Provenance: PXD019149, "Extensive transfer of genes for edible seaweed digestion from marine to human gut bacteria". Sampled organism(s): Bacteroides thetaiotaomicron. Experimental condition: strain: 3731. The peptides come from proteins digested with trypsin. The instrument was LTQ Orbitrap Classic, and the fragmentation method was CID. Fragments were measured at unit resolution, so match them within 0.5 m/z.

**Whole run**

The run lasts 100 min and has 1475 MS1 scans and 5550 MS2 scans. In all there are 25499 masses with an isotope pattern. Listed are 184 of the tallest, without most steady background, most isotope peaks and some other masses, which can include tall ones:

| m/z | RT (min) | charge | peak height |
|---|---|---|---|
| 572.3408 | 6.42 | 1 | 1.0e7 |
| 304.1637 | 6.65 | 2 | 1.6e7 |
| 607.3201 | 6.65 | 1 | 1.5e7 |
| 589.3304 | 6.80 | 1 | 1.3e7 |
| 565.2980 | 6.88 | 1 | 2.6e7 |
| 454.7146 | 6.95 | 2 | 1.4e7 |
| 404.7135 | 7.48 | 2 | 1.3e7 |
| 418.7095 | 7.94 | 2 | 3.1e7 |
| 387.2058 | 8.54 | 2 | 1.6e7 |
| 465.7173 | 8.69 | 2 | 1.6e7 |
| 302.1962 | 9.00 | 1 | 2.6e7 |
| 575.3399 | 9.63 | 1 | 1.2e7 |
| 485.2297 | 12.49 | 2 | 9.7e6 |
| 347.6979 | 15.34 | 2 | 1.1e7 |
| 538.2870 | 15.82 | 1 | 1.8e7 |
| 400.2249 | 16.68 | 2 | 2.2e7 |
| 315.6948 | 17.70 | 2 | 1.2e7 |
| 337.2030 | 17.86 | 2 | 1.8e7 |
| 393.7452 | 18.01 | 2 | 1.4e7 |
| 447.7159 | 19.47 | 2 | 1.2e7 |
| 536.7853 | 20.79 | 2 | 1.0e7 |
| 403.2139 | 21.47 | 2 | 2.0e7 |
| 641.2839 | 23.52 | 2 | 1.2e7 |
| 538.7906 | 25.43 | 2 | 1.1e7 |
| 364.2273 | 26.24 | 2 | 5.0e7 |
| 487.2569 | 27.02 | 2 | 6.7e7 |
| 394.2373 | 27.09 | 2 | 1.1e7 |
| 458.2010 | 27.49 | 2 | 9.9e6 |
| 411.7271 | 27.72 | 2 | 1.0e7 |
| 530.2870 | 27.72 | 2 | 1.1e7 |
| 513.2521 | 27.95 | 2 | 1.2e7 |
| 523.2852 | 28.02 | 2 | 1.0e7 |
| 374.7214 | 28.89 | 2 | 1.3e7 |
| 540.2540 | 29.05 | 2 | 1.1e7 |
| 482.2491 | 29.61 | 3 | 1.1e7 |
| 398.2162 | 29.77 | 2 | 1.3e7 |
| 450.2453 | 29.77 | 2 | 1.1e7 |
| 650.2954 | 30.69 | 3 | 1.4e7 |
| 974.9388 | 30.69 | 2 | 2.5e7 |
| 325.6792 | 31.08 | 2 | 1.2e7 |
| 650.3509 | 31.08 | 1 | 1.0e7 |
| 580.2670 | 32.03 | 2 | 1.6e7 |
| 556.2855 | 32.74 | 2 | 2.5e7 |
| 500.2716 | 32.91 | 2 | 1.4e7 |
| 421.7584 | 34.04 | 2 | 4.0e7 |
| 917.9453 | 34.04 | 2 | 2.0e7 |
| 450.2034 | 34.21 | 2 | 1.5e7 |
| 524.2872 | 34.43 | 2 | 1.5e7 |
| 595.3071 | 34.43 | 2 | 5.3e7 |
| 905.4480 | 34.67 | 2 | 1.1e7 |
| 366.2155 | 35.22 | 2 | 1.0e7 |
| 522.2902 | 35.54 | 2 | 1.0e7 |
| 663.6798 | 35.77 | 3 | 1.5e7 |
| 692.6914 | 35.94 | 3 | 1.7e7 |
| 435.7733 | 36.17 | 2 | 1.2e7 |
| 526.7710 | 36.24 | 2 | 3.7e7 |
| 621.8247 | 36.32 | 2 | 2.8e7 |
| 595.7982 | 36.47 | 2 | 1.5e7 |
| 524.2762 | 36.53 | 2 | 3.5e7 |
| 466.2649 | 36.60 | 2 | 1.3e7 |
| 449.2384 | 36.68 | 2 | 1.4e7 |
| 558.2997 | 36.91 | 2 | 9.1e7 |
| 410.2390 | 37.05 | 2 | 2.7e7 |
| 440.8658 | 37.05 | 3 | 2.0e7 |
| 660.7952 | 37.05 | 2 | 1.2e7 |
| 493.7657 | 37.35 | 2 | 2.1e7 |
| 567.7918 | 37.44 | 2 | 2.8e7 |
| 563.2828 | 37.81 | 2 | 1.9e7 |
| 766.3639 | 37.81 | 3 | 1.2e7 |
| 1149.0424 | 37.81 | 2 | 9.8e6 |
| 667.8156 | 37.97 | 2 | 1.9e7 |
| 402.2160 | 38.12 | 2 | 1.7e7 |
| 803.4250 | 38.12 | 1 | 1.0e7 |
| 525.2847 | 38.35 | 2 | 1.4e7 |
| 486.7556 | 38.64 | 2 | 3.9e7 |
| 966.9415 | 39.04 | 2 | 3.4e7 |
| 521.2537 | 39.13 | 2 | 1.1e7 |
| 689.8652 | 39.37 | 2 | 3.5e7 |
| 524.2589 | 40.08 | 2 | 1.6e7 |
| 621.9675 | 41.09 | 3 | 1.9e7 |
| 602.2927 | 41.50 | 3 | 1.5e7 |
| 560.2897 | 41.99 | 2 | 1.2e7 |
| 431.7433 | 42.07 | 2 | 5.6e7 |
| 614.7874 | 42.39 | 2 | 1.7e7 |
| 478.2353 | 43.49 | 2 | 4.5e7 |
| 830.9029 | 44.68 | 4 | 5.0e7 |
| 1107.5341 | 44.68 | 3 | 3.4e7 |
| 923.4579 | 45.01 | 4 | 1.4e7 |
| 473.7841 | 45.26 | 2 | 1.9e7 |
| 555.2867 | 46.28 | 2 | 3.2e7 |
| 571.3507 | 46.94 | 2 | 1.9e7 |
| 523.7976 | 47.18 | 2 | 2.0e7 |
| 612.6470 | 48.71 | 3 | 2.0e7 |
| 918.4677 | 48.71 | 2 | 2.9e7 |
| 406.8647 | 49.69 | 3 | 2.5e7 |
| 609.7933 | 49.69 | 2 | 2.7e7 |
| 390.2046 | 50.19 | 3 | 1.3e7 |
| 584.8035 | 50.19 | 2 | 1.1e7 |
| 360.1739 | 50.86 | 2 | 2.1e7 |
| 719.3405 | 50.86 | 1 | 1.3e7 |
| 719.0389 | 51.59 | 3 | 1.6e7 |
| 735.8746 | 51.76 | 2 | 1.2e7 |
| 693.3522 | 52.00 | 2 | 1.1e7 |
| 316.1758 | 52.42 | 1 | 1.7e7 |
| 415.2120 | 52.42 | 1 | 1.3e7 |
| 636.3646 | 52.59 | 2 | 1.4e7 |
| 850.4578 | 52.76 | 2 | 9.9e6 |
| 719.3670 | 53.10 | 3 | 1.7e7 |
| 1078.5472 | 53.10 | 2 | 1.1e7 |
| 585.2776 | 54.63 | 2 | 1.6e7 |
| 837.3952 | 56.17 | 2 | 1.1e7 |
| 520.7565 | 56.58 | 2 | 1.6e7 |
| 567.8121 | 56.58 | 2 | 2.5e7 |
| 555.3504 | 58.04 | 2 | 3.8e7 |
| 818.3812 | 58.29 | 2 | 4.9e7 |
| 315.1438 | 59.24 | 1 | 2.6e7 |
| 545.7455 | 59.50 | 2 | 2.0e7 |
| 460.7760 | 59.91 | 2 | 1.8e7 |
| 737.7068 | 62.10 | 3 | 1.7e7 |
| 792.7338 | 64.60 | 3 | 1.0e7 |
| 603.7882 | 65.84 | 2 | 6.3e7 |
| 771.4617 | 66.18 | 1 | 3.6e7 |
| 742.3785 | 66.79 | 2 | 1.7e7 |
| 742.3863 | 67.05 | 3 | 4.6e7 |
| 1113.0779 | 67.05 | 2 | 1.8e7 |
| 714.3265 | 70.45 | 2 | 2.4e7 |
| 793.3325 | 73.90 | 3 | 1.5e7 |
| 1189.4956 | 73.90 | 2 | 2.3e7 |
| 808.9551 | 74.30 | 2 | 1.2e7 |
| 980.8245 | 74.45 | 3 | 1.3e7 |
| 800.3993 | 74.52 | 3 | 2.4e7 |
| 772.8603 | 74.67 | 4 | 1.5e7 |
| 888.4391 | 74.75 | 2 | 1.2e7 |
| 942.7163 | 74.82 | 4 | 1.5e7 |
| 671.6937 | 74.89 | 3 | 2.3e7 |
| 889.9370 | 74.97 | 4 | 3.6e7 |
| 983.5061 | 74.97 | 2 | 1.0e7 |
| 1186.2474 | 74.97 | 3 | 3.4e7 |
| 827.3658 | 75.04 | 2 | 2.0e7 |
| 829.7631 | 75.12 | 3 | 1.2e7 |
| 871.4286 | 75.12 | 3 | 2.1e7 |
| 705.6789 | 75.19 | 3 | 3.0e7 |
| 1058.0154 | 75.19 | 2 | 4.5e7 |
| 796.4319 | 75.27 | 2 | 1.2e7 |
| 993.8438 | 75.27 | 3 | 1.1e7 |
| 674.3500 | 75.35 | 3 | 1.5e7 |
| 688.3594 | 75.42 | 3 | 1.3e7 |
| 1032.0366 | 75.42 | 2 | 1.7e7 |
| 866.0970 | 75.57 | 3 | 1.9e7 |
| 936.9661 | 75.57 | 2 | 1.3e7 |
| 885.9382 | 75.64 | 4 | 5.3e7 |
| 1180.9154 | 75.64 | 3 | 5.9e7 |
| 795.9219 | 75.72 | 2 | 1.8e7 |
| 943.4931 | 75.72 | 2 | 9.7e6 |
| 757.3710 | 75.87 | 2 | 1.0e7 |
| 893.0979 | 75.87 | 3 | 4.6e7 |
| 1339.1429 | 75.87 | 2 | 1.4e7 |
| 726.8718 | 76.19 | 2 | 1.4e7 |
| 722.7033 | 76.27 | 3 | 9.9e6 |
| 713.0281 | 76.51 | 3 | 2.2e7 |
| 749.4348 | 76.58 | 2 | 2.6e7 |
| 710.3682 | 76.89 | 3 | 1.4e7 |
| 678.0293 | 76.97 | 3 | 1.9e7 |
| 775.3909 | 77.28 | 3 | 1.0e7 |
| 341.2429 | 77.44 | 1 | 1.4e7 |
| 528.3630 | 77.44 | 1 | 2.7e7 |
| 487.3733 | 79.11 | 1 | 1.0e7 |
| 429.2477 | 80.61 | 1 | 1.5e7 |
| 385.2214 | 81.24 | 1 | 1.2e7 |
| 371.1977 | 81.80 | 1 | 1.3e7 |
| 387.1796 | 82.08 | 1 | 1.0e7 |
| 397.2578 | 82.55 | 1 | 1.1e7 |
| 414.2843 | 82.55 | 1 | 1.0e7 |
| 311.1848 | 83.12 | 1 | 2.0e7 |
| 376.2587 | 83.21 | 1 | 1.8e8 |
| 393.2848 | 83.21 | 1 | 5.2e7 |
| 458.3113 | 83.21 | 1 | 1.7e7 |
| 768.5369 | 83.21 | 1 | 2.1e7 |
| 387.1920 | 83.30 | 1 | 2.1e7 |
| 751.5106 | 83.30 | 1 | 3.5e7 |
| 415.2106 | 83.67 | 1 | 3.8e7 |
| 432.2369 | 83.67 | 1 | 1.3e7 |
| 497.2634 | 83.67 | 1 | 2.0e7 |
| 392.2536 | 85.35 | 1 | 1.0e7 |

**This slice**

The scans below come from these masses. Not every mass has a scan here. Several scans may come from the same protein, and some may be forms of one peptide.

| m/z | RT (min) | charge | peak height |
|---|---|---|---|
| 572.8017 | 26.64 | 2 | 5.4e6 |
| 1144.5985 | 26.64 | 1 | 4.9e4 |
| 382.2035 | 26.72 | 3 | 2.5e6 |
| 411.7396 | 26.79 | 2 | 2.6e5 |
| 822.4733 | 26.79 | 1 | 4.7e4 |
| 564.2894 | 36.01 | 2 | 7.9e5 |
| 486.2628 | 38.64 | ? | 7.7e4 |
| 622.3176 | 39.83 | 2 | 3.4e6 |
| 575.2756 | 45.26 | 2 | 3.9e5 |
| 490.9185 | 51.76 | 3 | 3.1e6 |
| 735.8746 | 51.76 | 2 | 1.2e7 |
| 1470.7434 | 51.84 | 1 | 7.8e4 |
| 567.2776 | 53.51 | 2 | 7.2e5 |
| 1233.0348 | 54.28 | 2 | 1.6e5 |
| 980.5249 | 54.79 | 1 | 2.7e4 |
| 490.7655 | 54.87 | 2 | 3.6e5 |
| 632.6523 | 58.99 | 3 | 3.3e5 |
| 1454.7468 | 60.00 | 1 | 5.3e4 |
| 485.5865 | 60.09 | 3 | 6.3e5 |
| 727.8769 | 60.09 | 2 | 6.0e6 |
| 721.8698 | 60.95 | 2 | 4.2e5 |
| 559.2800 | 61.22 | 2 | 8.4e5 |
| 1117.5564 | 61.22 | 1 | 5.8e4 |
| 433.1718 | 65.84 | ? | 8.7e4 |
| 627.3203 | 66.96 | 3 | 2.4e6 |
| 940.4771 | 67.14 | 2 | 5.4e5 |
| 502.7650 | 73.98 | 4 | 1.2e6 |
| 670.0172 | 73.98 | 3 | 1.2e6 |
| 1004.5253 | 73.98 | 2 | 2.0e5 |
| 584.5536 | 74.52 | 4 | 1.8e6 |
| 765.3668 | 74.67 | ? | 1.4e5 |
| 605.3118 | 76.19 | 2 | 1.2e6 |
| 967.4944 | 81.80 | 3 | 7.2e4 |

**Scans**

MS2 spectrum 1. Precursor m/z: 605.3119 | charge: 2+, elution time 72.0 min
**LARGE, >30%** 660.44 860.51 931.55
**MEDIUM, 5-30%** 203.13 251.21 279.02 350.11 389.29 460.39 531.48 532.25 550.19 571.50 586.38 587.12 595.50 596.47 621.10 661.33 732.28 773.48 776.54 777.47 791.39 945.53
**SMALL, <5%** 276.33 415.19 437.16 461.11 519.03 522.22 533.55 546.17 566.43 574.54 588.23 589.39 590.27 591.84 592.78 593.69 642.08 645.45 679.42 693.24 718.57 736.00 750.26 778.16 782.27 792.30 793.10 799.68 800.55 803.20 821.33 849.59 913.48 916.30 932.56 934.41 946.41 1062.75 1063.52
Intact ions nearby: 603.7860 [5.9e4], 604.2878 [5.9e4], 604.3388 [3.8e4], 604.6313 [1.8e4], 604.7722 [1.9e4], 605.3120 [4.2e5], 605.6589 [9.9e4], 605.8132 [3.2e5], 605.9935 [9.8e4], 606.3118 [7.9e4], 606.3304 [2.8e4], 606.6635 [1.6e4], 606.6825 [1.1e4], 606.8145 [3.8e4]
Fragment ions: 251.21 a2, 276.33 y2, 279.02 b2, 350.11 b3, 389.29 y3, 437.16 b4, 460.39 y4, 531.48 y5, 532.25 b5-H2O, 550.19 b5, 596.47 prec-H2O 2+, 660.44 y6, 679.42 b6, 732.28 b7-H2O, 750.26 b7, 773.48 y7, 821.33 b8, 860.51 y8, 913.48 y9-H2O, 931.55 y9, 932.56 y9 iso1, 934.41 b9
Rank 1: FMASIEAALEK (confident, 99%)
From: Flagellar motor protein MotA (BatF92_33570, A0A0P0FB67)

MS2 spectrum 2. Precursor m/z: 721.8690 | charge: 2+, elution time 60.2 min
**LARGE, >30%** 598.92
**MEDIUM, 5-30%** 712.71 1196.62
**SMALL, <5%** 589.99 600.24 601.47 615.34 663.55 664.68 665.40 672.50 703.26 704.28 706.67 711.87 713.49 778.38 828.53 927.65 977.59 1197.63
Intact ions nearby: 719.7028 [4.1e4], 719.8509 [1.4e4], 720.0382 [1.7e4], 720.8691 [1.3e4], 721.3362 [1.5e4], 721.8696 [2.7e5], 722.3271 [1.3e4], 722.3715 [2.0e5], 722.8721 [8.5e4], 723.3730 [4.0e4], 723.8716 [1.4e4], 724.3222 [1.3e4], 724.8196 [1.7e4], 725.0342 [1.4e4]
Fragment ions: 589.99 y11-H2O 2+, 598.92 y11 2+, 615.34 b6, 663.55 y12-H2O 2+, 665.40 y6, 672.50 y12 2+, 778.38 b7, 828.53 y7, 1196.62 y11
Rank 1: VFPGDVYGTNFVK (confident, 99%)
From: Bifunctional 4-hydroxy-2-oxoglutarate aldolase/2-dehydro-3-deoxy-phosphogluconate aldolase (KHY35_01805, A0A943DM64)

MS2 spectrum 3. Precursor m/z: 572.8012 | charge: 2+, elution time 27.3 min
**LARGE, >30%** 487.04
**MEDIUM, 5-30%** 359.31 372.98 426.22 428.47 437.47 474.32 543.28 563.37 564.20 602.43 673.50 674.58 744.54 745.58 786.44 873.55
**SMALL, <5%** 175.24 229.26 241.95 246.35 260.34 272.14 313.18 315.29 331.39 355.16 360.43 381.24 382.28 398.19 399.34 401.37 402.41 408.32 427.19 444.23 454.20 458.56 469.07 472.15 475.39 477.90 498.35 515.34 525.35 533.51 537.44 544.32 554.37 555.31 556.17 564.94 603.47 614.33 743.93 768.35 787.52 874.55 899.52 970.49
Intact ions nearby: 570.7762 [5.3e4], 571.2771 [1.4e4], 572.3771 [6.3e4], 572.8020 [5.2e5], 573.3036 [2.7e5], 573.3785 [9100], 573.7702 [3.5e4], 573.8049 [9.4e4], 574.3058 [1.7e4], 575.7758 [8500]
Fragment ions: 359.31 y3, 360.43 y3 iso1, 372.98 y7 2+, 428.47 y8-H2O 2+, 437.47 y8 2+, 472.15 b5, 474.32 y4, 475.39 y4 iso1, 487.04 y9 2+, 543.28 b6, 544.32 b6 iso1, 602.43 y5, 603.47 y5 iso1, 673.50 y6, 674.58 y6 iso1, 744.54 y7, 745.58 y7 iso1, 786.44 b8, 787.52 b8 iso1, 873.55 y8, 874.55 y8 iso1, 970.49 b10
Rank 1: GDVEAAKDIAR (confident, 99%)
From: Flagellar motor protein MotA (BatF92_33570, A0A0P0FB67)

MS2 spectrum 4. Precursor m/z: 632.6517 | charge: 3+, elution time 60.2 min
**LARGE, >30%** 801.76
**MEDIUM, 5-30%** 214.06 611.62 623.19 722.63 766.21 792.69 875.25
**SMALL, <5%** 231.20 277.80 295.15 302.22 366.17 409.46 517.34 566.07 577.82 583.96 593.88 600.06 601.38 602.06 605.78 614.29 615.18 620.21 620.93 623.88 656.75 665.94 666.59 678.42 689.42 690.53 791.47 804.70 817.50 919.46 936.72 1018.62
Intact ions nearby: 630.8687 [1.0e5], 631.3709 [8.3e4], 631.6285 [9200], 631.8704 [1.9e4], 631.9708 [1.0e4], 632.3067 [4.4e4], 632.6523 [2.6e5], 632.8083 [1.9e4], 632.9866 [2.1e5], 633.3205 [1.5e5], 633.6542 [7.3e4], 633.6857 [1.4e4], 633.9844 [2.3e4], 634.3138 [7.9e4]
Fragment ions: 295.15 b2, 601.38 y12 2+, 614.29 y6-H2O, 623.88 b12-H2O 2+, 665.94 y13 2+, 689.42 y7, 722.63 y14 2+, 766.21 y15 2+, 801.76 y16 2+
Rank 1: FM(ox)ASIEAALEKGDVEAAK (confident, 99%)
From: Flagellar motor protein MotA (BatF92_33570, A0A0P0FB67)

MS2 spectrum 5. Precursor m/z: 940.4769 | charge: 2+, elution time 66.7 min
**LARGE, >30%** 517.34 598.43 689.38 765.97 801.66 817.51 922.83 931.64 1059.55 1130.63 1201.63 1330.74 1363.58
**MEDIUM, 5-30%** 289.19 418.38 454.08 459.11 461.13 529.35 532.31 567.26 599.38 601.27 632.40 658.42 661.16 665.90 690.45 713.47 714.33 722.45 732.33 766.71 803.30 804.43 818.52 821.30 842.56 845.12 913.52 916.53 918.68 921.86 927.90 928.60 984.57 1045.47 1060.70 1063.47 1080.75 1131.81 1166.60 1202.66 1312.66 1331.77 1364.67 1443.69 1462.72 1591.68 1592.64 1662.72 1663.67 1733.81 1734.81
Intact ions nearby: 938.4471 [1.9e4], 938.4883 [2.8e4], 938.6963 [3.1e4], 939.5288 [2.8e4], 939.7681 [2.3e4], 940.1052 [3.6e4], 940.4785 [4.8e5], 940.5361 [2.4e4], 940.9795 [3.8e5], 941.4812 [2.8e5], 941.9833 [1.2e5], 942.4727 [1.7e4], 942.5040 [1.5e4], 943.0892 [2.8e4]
Compared with scan 4, the neutral mass is about 15.99 Da lighter. Shared peaks include that scan's y7, y12 2+, y13 2+, y15 2+ and y16 2+.
Fragment ions: 289.19 y3, 418.38 y4, 517.34 y5, 532.31 b5-H2O, 601.27 y12 2+, 632.40 y6, 665.90 y13 2+, 689.38 y7, 690.45 y7 iso1, 722.45 y14 2+ or a7, 732.33 b7-H2O, 765.97 y15 2+, 801.66 y16 2+, 803.30 b8-H2O, 804.43 b8-H2O iso1, 817.51 y8, 818.52 y8 iso1, 821.30 b8, 916.53 b9-H2O, 931.64 prec-H2O 2+, 1045.47 b10-H2O, 1059.55 y10, 1060.70 y10 iso1, 1063.47 b10, 1130.63 y11, 1131.81 y11 iso1, 1201.63 y12, 1202.66 y12 iso1, 1312.66 y13-H2O, 1330.74 y13, 1331.77 y13 iso1, 1363.58 b13, 1364.67 b13 iso1, 1443.69 y14, 1462.72 b14, 1591.68 b15, 1592.64 b15 iso1, 1662.72 b16, 1663.67 b16 iso1, 1733.81 b17, 1734.81 b17 iso1
Rank 1: FMASIEAALEKGDVEAAK (confident, 99%)
From: Flagellar motor protein MotA (BatF92_33570, A0A0P0FB67)

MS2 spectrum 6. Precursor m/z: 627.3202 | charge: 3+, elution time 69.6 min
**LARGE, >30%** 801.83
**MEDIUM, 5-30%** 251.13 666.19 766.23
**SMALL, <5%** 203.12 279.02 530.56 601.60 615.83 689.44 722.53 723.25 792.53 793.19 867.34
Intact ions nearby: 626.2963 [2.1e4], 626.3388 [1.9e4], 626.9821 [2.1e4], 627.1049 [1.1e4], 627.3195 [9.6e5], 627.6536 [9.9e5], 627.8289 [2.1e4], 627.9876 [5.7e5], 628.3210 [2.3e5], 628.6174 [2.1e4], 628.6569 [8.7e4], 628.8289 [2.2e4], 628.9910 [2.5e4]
Same neutral mass as scan 5, in a different charge state, but 3 min later. Shared peaks include scan 5's y7, y13 2+, y15 2+ and y16 2+.
Fragment ions: 251.13 a2, 279.02 b2, 666.19 y13 2+, 689.44 y7, 722.53 y14 2+, 766.23 y15 2+, 792.53 y16-H2O 2+, 801.83 y16 2+
Rank 1: FMASIEAALEKGDVEAAK (probable, 90%)
From: Flagellar motor protein MotA (BatF92_33570, A0A0P0FB67)

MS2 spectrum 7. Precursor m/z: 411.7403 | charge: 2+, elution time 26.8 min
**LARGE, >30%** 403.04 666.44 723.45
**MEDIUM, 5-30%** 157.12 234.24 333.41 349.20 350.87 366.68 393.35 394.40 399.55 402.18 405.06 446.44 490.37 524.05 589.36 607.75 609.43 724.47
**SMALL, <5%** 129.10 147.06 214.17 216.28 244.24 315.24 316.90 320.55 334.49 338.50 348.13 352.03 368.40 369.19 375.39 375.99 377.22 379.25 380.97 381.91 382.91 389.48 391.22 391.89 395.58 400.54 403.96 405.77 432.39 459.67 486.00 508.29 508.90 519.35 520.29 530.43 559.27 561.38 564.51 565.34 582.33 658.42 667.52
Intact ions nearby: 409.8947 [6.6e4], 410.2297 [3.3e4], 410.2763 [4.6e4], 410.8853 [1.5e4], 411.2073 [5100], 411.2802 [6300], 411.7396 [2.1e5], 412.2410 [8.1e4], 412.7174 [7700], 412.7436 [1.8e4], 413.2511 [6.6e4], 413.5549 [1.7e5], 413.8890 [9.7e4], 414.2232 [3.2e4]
Fragment ions: 147.06 y1, 157.12 b2, 214.17 b3, 234.24 y2, 315.24 y3-H2O, 333.41 y3, 377.22 b4, 403.04 prec-H2O 2+, 446.44 y4, 490.37 b5, 561.38 a6, 589.36 b6, 609.43 y5, 658.42 b7-H2O, 666.44 y6, 667.52 y6 iso1, 723.45 y7, 724.47 y7 iso1
Rank 1: VGGYIVSK (confident, 99%)
From: DUF4784 domain-containing protein (KHY35_07365, A0A943DVR2)

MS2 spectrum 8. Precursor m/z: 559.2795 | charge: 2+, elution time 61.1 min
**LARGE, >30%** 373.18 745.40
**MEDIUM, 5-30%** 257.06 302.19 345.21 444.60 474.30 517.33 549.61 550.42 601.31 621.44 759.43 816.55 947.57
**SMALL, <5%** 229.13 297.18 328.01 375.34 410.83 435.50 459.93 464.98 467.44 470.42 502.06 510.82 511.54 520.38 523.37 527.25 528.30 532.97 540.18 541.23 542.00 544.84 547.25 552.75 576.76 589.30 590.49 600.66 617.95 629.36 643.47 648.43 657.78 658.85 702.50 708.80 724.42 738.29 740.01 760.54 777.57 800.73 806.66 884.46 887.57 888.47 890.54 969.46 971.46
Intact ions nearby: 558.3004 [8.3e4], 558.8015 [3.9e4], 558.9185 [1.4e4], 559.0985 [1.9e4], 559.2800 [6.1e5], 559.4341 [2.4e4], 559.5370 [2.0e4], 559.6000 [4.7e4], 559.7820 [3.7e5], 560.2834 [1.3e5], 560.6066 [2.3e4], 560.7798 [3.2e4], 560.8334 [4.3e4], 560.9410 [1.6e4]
Fragment ions: 302.19 b3, 345.21 a4, 373.18 b4, 474.30 y8 2+, 517.33 y4, 550.42 prec-H2O 2+, 601.31 b6, 745.40 y6, 816.55 y7, 884.46 b8, 947.57 y8, 971.46 b9
Rank 1: GLMAPMPWSK (confident, 99%)
From: Bifunctional 4-hydroxy-2-oxoglutarate aldolase/2-dehydro-3-deoxy-phosphogluconate aldolase (KHY35_01805, A0A943DM64)

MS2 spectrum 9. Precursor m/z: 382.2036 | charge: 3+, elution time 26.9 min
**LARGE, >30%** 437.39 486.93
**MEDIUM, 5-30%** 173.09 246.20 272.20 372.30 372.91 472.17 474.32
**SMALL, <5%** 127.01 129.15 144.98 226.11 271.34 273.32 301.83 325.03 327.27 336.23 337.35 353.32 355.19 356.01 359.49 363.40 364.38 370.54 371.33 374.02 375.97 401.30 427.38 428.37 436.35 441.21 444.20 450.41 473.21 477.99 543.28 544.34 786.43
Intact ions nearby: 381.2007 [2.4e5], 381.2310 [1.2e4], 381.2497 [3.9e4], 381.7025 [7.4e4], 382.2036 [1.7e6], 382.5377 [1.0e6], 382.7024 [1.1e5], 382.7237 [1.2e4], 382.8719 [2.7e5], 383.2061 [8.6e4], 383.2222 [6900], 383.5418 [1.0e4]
Same neutral mass as scan 3, in a different charge state and at about the same time. Shared peaks include scan 3's b5, b6, b8, y4, y7 2+, y8 2+ and y9 2+.
Fragment ions: 173.09 b2, 246.20 y2, 272.20 b3, 336.23 b7 2+, 337.35 y6 2+, 372.91 y7 2+, 428.37 y8-H2O 2+, 437.39 y8 2+, 441.21 b9-H2O 2+, 472.17 b5, 473.21 b5 iso1, 474.32 y4, 486.93 y9 2+, 543.28 b6, 786.43 b8
Rank 1: GDVEAAKDIAR (confident, 99%)
From: Flagellar motor protein MotA (BatF92_33570, A0A0P0FB67)

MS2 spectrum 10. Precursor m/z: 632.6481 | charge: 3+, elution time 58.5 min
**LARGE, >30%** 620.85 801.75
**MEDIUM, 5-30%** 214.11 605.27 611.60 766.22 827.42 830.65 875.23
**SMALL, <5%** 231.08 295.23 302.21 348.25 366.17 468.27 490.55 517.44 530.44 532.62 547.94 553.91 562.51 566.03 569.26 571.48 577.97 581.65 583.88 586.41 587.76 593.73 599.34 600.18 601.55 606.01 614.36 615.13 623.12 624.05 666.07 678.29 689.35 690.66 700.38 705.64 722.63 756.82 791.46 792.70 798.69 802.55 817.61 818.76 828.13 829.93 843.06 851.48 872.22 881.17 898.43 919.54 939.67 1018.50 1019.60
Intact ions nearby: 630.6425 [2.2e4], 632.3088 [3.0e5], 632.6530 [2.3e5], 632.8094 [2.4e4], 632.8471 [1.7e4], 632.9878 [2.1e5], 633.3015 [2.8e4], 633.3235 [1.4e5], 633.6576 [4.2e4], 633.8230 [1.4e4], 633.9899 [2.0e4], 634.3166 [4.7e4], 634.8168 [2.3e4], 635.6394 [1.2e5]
The same precursor as scan 4, but 2 min earlier. Shared peaks include that scan's b2, y7, y12 2+, y13 2+, y14 2+ and y16 2+.
Fragment ions: 295.23 b2, 601.55 y12 2+, 614.36 y6-H2O, 666.07 y13 2+, 689.35 y7, 722.63 y14 2+, 766.22 b7 or y15 2+, 801.75 y16 2+
Rank 1: FM(ox)ASIEAALEKGDVEAAK (probable, 90%)
From: Flagellar motor protein MotA (BatF92_33570, A0A0P0FB67)

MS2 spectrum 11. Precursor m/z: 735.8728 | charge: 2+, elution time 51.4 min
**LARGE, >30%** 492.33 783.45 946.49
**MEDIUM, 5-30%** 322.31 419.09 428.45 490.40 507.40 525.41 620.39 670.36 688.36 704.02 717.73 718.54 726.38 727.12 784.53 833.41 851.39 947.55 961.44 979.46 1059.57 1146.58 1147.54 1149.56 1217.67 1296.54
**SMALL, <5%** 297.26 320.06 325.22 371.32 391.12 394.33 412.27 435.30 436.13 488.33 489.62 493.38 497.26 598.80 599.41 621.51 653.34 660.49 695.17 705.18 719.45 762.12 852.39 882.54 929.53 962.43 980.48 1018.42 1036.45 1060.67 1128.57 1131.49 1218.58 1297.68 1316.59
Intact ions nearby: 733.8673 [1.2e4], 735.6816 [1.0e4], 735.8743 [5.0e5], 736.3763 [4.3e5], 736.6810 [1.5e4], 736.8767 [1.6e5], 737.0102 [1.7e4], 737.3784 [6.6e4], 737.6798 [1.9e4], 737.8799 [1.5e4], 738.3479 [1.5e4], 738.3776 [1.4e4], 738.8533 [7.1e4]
Fragment ions: 297.26 a4, 322.31 y2, 325.22 b4, 394.33 b5-H2O, 412.27 b5, 435.30 y3, 492.33 y4, 493.38 y4 iso1, 497.26 a6, 507.40 b6-H2O, 525.41 b6, 620.39 y5, 621.51 y5 iso1, 660.49 a7, 670.36 b7-H2O, 688.36 b7, 727.12 prec-H2O 2+, 783.45 y6, 784.53 y6 iso1, 833.41 b8-H2O, 851.39 b8, 852.39 b8 iso1, 929.53 y7-NH3, 946.49 y7, 947.55 y7 iso1, 961.44 b9-H2O, 979.46 b9, 980.48 b9 iso1, 1036.45 b10, 1059.57 y8, 1060.67 y8 iso1, 1128.57 y9-H2O, 1146.58 y9, 1147.54 y9 iso1, 1149.56 b11, 1217.67 y10, 1218.58 y10 iso1, 1296.54 b12, 1297.68 b12 iso1
Rank 1: GPVASIYYQGLM(ox)R (confident, 99%)
From: Flagellar motor protein MotA (BatF92_33570, A0A0P0FB67)

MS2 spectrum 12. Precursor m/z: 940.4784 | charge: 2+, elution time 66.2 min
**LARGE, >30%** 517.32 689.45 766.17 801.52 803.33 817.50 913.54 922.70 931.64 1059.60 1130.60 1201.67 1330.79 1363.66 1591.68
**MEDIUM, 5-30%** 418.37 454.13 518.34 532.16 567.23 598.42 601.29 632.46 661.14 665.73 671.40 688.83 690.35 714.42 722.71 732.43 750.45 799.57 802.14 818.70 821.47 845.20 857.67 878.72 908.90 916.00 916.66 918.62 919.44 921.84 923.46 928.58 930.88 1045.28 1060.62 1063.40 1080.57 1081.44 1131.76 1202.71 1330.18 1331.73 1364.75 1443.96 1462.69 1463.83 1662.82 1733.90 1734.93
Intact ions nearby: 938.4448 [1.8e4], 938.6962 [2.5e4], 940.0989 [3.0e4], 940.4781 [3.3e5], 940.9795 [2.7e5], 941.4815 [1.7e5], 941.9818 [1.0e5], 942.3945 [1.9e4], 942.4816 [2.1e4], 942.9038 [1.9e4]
The same precursor as scan 5. Shared peaks include scan 5's y8, y10, y11, y12, y12 2+, y13, y15 2+ and y16 2+.
Fragment ions: 418.37 y4, 517.32 y5, 518.34 y5 iso1, 601.29 y12 2+, 632.46 y6, 671.40 y7-H2O, 689.45 y7, 690.35 y7 iso1, 722.71 y14 2+, 732.43 b7-H2O, 750.45 b7, 766.17 y15 2+, 801.52 y16 2+, 803.33 b8-H2O, 817.50 y8, 821.47 b8, 931.64 prec-H2O 2+, 1059.60 y10, 1060.62 y10 iso1, 1063.40 b10, 1130.60 y11, 1131.76 y11 iso1, 1201.67 y12, 1202.71 y12 iso1, 1330.79 y13, 1331.73 y13 iso1, 1363.66 b13, 1364.75 b13 iso1, 1462.69 b14, 1463.83 b14 iso1, 1591.68 b15, 1662.82 b16, 1733.90 b17, 1734.93 b17 iso1
Rank 1: FMASIEAALEKGDVEAAK (confident, 99%)
From: Flagellar motor protein MotA (BatF92_33570, A0A0P0FB67)

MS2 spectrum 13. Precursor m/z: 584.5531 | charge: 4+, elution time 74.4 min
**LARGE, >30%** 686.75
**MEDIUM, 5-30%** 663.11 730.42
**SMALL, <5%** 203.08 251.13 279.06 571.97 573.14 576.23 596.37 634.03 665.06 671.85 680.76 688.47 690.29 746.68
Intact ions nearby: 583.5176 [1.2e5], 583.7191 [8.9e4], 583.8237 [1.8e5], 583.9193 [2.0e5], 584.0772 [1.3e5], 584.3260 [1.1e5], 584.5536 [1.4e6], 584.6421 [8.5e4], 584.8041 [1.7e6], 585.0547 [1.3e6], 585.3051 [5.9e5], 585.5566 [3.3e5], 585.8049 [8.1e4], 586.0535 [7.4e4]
Fragment ions: 251.13 a2, 279.06 b2, 634.03 y18 3+, 663.11 y19 3+, 686.75 y20 3+, 730.42 y21 3+
Rank 1: FMASIEAALEKGDVEAAKDIAR (possible, 60%)
From: Flagellar motor protein MotA (BatF92_33570, A0A0P0FB67), if the peptide is right

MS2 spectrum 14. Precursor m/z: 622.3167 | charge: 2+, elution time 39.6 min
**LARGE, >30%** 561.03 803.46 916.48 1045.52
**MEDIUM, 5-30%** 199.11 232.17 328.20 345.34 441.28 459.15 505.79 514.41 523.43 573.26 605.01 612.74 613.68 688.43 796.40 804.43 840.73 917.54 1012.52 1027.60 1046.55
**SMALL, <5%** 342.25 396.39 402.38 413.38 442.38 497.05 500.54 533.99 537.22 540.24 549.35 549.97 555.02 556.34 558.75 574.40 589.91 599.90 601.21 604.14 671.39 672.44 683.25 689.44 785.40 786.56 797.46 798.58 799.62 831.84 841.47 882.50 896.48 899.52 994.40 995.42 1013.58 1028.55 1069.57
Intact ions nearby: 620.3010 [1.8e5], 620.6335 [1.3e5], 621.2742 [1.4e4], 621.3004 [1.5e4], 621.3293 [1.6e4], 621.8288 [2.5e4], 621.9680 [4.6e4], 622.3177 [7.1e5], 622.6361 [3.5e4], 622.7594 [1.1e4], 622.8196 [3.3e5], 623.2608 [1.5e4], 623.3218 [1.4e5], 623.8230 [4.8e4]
Fragment ions: no assignments
Rank 1: unassigned

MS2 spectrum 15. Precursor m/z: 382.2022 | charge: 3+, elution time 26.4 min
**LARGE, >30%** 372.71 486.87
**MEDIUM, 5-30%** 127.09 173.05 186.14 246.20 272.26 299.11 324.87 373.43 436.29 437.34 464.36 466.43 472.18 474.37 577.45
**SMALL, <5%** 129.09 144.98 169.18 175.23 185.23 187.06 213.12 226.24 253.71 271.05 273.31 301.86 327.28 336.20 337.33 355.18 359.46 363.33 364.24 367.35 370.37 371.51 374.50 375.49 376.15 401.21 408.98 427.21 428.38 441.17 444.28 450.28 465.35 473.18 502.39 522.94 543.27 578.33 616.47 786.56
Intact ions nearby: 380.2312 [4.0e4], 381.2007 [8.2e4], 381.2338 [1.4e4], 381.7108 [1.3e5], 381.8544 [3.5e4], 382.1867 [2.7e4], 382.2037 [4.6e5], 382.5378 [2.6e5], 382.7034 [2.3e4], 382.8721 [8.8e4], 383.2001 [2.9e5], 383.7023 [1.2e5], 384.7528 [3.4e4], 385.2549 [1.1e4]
Same neutral mass as scan 3, in a different charge state. Shared peaks include scan 3's b5, y4, y7 2+, y8 2+ and y9 2+.
Fragment ions: 173.05 b2, 246.20 y2, 272.26 b6 2+ or b3, 301.86 y5 2+, 336.20 b7 2+, 337.33 y6 2+, 372.71 y7 2+, 401.21 b4, 437.34 y8 2+, 450.28 b9 2+, 472.18 b5, 474.37 y4, 486.87 y9 2+
Rank 1: GDVEAAKDIAR (confident, 99%)
From: Flagellar motor protein MotA (BatF92_33570, A0A0P0FB67)

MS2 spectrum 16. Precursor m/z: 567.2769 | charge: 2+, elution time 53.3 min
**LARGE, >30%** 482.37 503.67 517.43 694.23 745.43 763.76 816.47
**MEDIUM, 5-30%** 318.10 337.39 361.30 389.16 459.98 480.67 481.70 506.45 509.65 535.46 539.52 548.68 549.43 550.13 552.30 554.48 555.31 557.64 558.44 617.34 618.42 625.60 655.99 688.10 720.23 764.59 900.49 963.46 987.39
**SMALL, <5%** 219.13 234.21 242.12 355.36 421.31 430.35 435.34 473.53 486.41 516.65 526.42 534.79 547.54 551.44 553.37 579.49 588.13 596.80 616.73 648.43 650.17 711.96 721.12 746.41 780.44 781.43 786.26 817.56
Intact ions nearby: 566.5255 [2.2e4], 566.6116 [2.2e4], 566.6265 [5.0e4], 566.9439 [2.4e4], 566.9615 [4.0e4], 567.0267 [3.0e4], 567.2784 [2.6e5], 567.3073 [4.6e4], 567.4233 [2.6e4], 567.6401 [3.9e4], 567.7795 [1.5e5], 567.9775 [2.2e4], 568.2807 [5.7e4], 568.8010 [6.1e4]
Compared with scan 8, the neutral mass is about 15.99 Da heavier. Recurring here: scan 8's y4, y6 and y7. Shifted by that mass: that scan's b3 to 318.10, b4 to 389.16, b6 to 617.34, b8 to 900.49, b9 to 987.39.
Fragment ions: 234.21 y2, 318.10 b3, 361.30 a4, 389.16 b4, 482.37 y8 2+, 486.41 b5, 517.43 y4, 558.44 prec-H2O 2+, 617.34 b6, 618.42 b6 iso1, 648.43 y5, 745.43 y6, 746.41 y6 iso1, 816.47 y7, 817.56 y7 iso1, 900.49 b8, 963.46 y8, 987.39 b9
Rank 1: GLM(ox)APMPWSK (confident, 99%)
From: Bifunctional 4-hydroxy-2-oxoglutarate aldolase/2-dehydro-3-deoxy-phosphogluconate aldolase (KHY35_01805, A0A943DM64)

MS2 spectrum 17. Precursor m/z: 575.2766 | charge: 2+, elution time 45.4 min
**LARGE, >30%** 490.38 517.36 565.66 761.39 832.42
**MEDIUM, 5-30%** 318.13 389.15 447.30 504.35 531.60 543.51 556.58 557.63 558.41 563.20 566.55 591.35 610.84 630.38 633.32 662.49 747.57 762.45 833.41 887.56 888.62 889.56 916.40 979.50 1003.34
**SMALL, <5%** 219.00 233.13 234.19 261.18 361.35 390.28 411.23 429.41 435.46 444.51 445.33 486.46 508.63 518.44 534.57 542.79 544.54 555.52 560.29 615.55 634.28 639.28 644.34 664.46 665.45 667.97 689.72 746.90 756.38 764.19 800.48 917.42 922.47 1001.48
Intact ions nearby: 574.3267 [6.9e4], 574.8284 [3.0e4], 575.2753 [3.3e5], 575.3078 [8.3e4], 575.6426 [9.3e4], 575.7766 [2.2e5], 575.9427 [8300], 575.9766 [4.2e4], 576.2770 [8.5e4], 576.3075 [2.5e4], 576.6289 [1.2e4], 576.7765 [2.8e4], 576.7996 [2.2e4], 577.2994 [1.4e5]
Against scan 16, this peptide measures about 16.00 Da heavier. Recurring here: scan 16's b3, b4, y2 and y4. Shifted by that mass: scan 16's b6 to 633.32, b8 to 916.40, b9 to 1003.34, y5 to 664.46, y6 to 761.39.
Fragment ions: 234.19 y2, 318.13 b3, 389.15 b4, 390.28 b4 iso1, 490.38 y8 2+, 517.36 y4, 518.44 y4 iso1, 633.32 b6, 634.28 b6 iso1, 664.46 y5, 761.39 y6, 762.45 y6 iso1, 832.42 y7, 833.41 y7 iso1, 916.40 b8, 917.42 b8 iso1, 979.50 y8, 1003.34 b9
Rank 1: GLM(ox)APM(ox)PWSK (confident, 99%)
From: Bifunctional 4-hydroxy-2-oxoglutarate aldolase/2-dehydro-3-deoxy-phosphogluconate aldolase (KHY35_01805, A0A943DM64)

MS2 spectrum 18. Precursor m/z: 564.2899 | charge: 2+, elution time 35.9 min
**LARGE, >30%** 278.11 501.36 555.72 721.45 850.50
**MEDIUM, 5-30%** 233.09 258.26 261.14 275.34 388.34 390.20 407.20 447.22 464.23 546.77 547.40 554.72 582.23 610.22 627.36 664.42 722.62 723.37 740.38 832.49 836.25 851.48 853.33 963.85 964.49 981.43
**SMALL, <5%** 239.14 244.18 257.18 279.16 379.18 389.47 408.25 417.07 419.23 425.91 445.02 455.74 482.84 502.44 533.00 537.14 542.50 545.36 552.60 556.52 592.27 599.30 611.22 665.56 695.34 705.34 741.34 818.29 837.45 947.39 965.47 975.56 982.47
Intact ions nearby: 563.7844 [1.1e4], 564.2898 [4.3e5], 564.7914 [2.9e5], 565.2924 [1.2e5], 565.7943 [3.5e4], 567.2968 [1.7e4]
Fragment ions: 257.18 y2-H2O, 258.26 y2-NH3, 261.14 b2-NH3, 275.34 y2, 278.11 b2, 379.18 a3, 388.34 y3, 389.47 y3 iso1, 390.20 b3-NH3, 407.20 b3, 408.25 b3 iso1, 447.22 b4-NH3, 464.23 b4, 482.84 y8 2+, 501.36 y4, 502.44 y4 iso1, 555.72 prec-H2O 2+, 610.22 b5-NH3, 611.22 b5-NH3 iso1, 627.36 b5, 664.42 y5, 665.56 y5 iso1, 721.45 y6, 722.62 y6 iso1, 740.38 b6, 741.34 b6 iso1, 832.49 y7-H2O, 850.50 y7, 851.48 y7 iso1, 853.33 b7, 964.49 y8, 965.47 y8 iso1, 981.43 b8, 982.47 b8 iso1
Rank 1: YNEGYIIQK (confident, 99%)
From: Glycan metabolism protein RagB (BatF92_31160, A0A679H9T2)

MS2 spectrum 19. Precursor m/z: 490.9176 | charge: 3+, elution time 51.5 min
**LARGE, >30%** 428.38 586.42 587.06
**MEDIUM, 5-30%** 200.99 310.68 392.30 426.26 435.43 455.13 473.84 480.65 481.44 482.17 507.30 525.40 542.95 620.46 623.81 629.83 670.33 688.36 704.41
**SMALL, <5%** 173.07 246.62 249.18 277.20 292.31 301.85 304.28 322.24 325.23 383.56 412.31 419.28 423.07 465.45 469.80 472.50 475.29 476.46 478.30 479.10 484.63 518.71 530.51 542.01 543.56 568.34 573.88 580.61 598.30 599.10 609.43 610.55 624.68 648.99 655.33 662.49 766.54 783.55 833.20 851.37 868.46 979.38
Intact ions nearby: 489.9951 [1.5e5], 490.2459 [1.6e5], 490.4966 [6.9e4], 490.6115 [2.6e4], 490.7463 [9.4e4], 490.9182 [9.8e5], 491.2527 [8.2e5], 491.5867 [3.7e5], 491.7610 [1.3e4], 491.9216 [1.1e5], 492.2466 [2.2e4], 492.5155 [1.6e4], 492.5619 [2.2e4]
The same neutral mass as scan 11, at another charge and at about the same time. Shared peaks include scan 11's b5, b6, b7, b8, y2, y3, y5 and y6.
Fragment ions: 322.24 y2, 325.23 b4, 392.30 y6 2+, 412.31 b5, 435.43 y3, 473.84 y7 2+, 481.44 b9-H2O 2+, 525.40 b6, 530.51 y8 2+, 573.88 y9 2+, 609.43 y10 2+, 620.46 y5, 688.36 b7, 783.55 y6, 851.37 b8
Rank 1: GPVASIYYQGLM(ox)R (confident, 99%)
From: Flagellar motor protein MotA (BatF92_33570, A0A0P0FB67)

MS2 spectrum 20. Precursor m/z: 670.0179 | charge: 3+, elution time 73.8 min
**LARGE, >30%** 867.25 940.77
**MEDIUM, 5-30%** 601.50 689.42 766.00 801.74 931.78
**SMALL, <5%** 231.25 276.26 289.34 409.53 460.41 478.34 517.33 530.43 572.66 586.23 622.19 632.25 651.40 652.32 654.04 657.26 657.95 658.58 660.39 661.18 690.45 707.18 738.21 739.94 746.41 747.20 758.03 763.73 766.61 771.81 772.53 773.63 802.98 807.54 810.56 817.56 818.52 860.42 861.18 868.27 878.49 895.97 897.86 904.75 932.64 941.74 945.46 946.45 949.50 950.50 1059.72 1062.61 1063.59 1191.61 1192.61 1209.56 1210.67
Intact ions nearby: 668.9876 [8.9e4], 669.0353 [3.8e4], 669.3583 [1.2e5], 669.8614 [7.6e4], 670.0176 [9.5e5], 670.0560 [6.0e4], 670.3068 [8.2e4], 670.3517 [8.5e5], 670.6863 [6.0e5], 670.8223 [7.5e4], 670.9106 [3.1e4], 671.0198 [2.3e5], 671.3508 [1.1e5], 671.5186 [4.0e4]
Against scan 12, this peptide measures about 128.09 Da heavier. Shared peaks include scan 12's y5, y7, y8, y10, y12 2+, y15 2+ and y16 2+. Moved by the same mass: scan 12's b8 to 949.50 (b9 here), b10 to 1191.61 (b11 here).
Fragment ions: 517.33 y5, 601.50 y12 2+, 689.42 y7, 690.45 y7 iso1, 746.41 b14 2+, 766.00 y15 2+, 801.74 y16 2+, 807.54 b7, 817.56 y8, 818.52 y8 iso1, 867.25 y17 2+, 940.77 y18 2+, 946.45 y9, 949.50 b9, 950.50 b9 iso1, 1059.72 y10, 1062.61 b10, 1063.59 b10 iso1, 1191.61 b11, 1192.61 b11 iso1
Rank 1: KFMASIEAALEKGDVEAAK (confident, 99%)
From: Flagellar motor protein MotA (BatF92_33570, A0A0P0FB67)

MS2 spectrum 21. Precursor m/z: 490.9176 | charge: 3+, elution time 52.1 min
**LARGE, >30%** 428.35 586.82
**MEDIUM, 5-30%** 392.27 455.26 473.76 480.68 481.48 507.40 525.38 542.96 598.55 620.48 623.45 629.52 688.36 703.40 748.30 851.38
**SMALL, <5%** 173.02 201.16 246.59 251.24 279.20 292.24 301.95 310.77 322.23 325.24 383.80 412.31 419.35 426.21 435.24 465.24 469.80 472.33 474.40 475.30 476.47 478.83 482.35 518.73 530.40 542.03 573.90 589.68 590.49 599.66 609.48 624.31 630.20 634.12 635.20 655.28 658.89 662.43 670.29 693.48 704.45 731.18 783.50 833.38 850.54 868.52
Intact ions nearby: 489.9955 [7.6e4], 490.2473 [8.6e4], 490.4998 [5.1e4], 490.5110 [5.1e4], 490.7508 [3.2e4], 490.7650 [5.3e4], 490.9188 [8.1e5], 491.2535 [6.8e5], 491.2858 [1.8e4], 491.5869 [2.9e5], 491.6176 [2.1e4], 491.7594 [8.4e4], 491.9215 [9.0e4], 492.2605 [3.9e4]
The same precursor as scan 19. The peaks in common include that scan's y2, y3, y5, y6, y6 2+, y7 2+, y8 2+ and y9 2+.
Fragment ions: 322.23 y2, 325.24 b4, 392.27 y6 2+, 412.31 b5, 435.24 y3, 473.76 y7 2+, 481.48 b9-H2O 2+, 525.38 b6, 530.40 y8 2+, 573.90 y9 2+, 620.48 y5, 658.89 y11 2+, 688.36 b7, 783.50 y6, 851.38 b8
Rank 1: GPVASIYYQGLM(ox)R (confident, 99%)
From: Flagellar motor protein MotA (BatF92_33570, A0A0P0FB67)

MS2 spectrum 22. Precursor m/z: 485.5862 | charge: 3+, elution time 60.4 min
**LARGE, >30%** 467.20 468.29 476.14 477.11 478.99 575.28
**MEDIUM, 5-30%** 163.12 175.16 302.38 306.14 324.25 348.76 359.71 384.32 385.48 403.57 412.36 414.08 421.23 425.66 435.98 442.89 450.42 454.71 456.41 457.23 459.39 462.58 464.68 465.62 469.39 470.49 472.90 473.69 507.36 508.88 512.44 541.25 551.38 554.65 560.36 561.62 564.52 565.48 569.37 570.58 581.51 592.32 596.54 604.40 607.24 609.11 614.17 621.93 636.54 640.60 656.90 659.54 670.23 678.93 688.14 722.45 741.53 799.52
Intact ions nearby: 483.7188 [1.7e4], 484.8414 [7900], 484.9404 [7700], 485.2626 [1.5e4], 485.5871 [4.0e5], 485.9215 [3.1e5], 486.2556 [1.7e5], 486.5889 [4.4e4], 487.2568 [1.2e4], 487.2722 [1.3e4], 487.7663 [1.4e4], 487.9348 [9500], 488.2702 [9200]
Compared with scan 19, the neutral mass is about 15.99 Da lighter. Recurring here: scan 19's b5. Shifted by that mass: scan 19's y2 to 306.14, y5 to 604.40.
Fragment ions: 175.16 y1, 306.14 y2, 384.32 y6 2+ or a5, 412.36 b5, 476.14 y4, 575.28 b11 2+, 604.40 y5
Rank 1: GPVASIYYQGLMR (confident, 99%)
From: Flagellar motor protein MotA (BatF92_33570, A0A0P0FB67)

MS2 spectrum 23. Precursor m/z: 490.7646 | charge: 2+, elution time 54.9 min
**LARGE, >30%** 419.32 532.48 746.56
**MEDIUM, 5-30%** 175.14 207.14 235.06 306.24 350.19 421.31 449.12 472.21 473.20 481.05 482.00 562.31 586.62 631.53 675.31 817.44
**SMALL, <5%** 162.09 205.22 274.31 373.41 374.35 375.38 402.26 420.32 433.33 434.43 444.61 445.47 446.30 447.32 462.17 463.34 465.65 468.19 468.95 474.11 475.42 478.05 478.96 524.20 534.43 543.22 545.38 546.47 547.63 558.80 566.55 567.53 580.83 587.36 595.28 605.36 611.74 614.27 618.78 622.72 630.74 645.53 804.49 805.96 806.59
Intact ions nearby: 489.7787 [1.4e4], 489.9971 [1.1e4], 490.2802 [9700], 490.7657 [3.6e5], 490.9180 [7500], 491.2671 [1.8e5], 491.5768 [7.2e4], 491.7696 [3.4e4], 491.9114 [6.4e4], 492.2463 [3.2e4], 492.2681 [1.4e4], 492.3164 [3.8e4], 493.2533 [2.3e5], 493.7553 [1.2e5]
Fragment ions: 175.14 y1, 207.14 a2, 235.06 b2, 306.24 y2, 350.19 b3, 419.32 y3, 420.32 y3 iso1, 421.31 a4, 449.12 b4, 482.00 prec-H2O 2+, 532.48 y4, 562.31 b5, 631.53 y5, 675.31 b6, 746.56 y6, 806.59 b7, 817.44 y7
Rank 1: YADVLLMR (confident, 99%)
From: Glycan metabolism protein RagB (BatF92_31160, A0A679H9T2)

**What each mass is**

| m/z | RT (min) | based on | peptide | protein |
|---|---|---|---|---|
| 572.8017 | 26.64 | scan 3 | GDVEAAKDIAR | Flagellar motor protein MotA (A0A0P0FB67) |
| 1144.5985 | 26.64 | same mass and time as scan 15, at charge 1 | GDVEAAKDIAR | Flagellar motor protein MotA (A0A0P0FB67) |
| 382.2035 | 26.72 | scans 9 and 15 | GDVEAAKDIAR | Flagellar motor protein MotA (A0A0P0FB67) |
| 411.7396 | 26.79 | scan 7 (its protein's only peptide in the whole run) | VGGYIVSK | DUF4784 domain-containing protein (A0A943DVR2) (rests on one peptide) |
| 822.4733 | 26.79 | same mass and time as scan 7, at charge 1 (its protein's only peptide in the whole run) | VGGYIVSK | DUF4784 domain-containing protein (A0A943DVR2) (rests on one peptide) |
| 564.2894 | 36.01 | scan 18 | YNEGYIIQK | Glycan metabolism protein RagB (A0A679H9T2) |
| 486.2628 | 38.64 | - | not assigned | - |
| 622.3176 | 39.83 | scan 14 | not assigned | - |
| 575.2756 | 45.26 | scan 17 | GLM(ox)APM(ox)PWSK | Bifunctional 4-hydroxy-2-oxoglutarate aldolase/2-dehydro-3-deoxy-phosphogluconate aldolase (A0A943DM64) |
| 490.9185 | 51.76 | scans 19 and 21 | GPVASIYYQGLM(ox)R | Flagellar motor protein MotA (A0A0P0FB67) |
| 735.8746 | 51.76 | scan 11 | GPVASIYYQGLM(ox)R | Flagellar motor protein MotA (A0A0P0FB67) |
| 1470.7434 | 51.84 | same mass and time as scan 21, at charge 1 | GPVASIYYQGLM(ox)R | Flagellar motor protein MotA (A0A0P0FB67) |
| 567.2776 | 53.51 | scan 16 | GLM(ox)APMPWSK | Bifunctional 4-hydroxy-2-oxoglutarate aldolase/2-dehydro-3-deoxy-phosphogluconate aldolase (A0A943DM64) |
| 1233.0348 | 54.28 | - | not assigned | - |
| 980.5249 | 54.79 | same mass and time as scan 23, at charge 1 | YADVLLMR | Glycan metabolism protein RagB (A0A679H9T2) |
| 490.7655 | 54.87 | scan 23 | YADVLLMR | Glycan metabolism protein RagB (A0A679H9T2) |
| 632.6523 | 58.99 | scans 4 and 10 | FM(ox)ASIEAALEKGDVEAAK | Flagellar motor protein MotA (A0A0P0FB67) |
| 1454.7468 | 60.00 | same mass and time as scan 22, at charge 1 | GPVASIYYQGLMR | Flagellar motor protein MotA (A0A0P0FB67) |
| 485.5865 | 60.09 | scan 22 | GPVASIYYQGLMR | Flagellar motor protein MotA (A0A0P0FB67) |
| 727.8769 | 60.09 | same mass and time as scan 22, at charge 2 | GPVASIYYQGLMR | Flagellar motor protein MotA (A0A0P0FB67) |
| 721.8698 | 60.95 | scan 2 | VFPGDVYGTNFVK | Bifunctional 4-hydroxy-2-oxoglutarate aldolase/2-dehydro-3-deoxy-phosphogluconate aldolase (A0A943DM64) |
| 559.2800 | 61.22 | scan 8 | GLMAPMPWSK | Bifunctional 4-hydroxy-2-oxoglutarate aldolase/2-dehydro-3-deoxy-phosphogluconate aldolase (A0A943DM64) |
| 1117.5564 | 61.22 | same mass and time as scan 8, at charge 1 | GLMAPMPWSK | Bifunctional 4-hydroxy-2-oxoglutarate aldolase/2-dehydro-3-deoxy-phosphogluconate aldolase (A0A943DM64) |
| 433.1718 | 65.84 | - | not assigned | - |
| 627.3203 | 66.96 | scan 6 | FMASIEAALEKGDVEAAK | Flagellar motor protein MotA (A0A0P0FB67) |
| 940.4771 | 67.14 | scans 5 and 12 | FMASIEAALEKGDVEAAK | Flagellar motor protein MotA (A0A0P0FB67) |
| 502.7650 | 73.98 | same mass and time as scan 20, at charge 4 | KFMASIEAALEKGDVEAAK | Flagellar motor protein MotA (A0A0P0FB67) |
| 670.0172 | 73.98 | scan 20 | KFMASIEAALEKGDVEAAK | Flagellar motor protein MotA (A0A0P0FB67) |
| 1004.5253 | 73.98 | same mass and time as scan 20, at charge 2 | KFMASIEAALEKGDVEAAK | Flagellar motor protein MotA (A0A0P0FB67) |
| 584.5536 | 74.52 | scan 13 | FMASIEAALEKGDVEAAKDIAR (uncertain) | Flagellar motor protein MotA (A0A0P0FB67), if the peptide is right |
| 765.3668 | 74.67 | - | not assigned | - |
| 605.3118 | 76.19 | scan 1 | FMASIEAALEK | Flagellar motor protein MotA (A0A0P0FB67) |
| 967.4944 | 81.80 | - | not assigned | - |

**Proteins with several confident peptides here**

- Scans 1, 3, 4, 5, 6, 9, 10, 11, 12, 15, 19, 20, 21 and 22: 5 peptides of Flagellar motor protein MotA (BatF92_33570, A0A0P0FB67). These scans cover residues 103-125 and 129-141 of its 267 residues. Scan 13 may belong here too.
- Scans 2, 8, 16 and 17: 2 peptides of Bifunctional 4-hydroxy-2-oxoglutarate aldolase/2-dehydro-3-deoxy-phosphogluconate aldolase (KHY35_01805, A0A943DM64). These scans cover residues 139-161 of its 223 residues.
- Scans 18 and 23: 2 peptides of Glycan metabolism protein RagB (BatF92_31160, A0A679H9T2). These scans cover residues 374-382 and 427-434 of its 572 residues.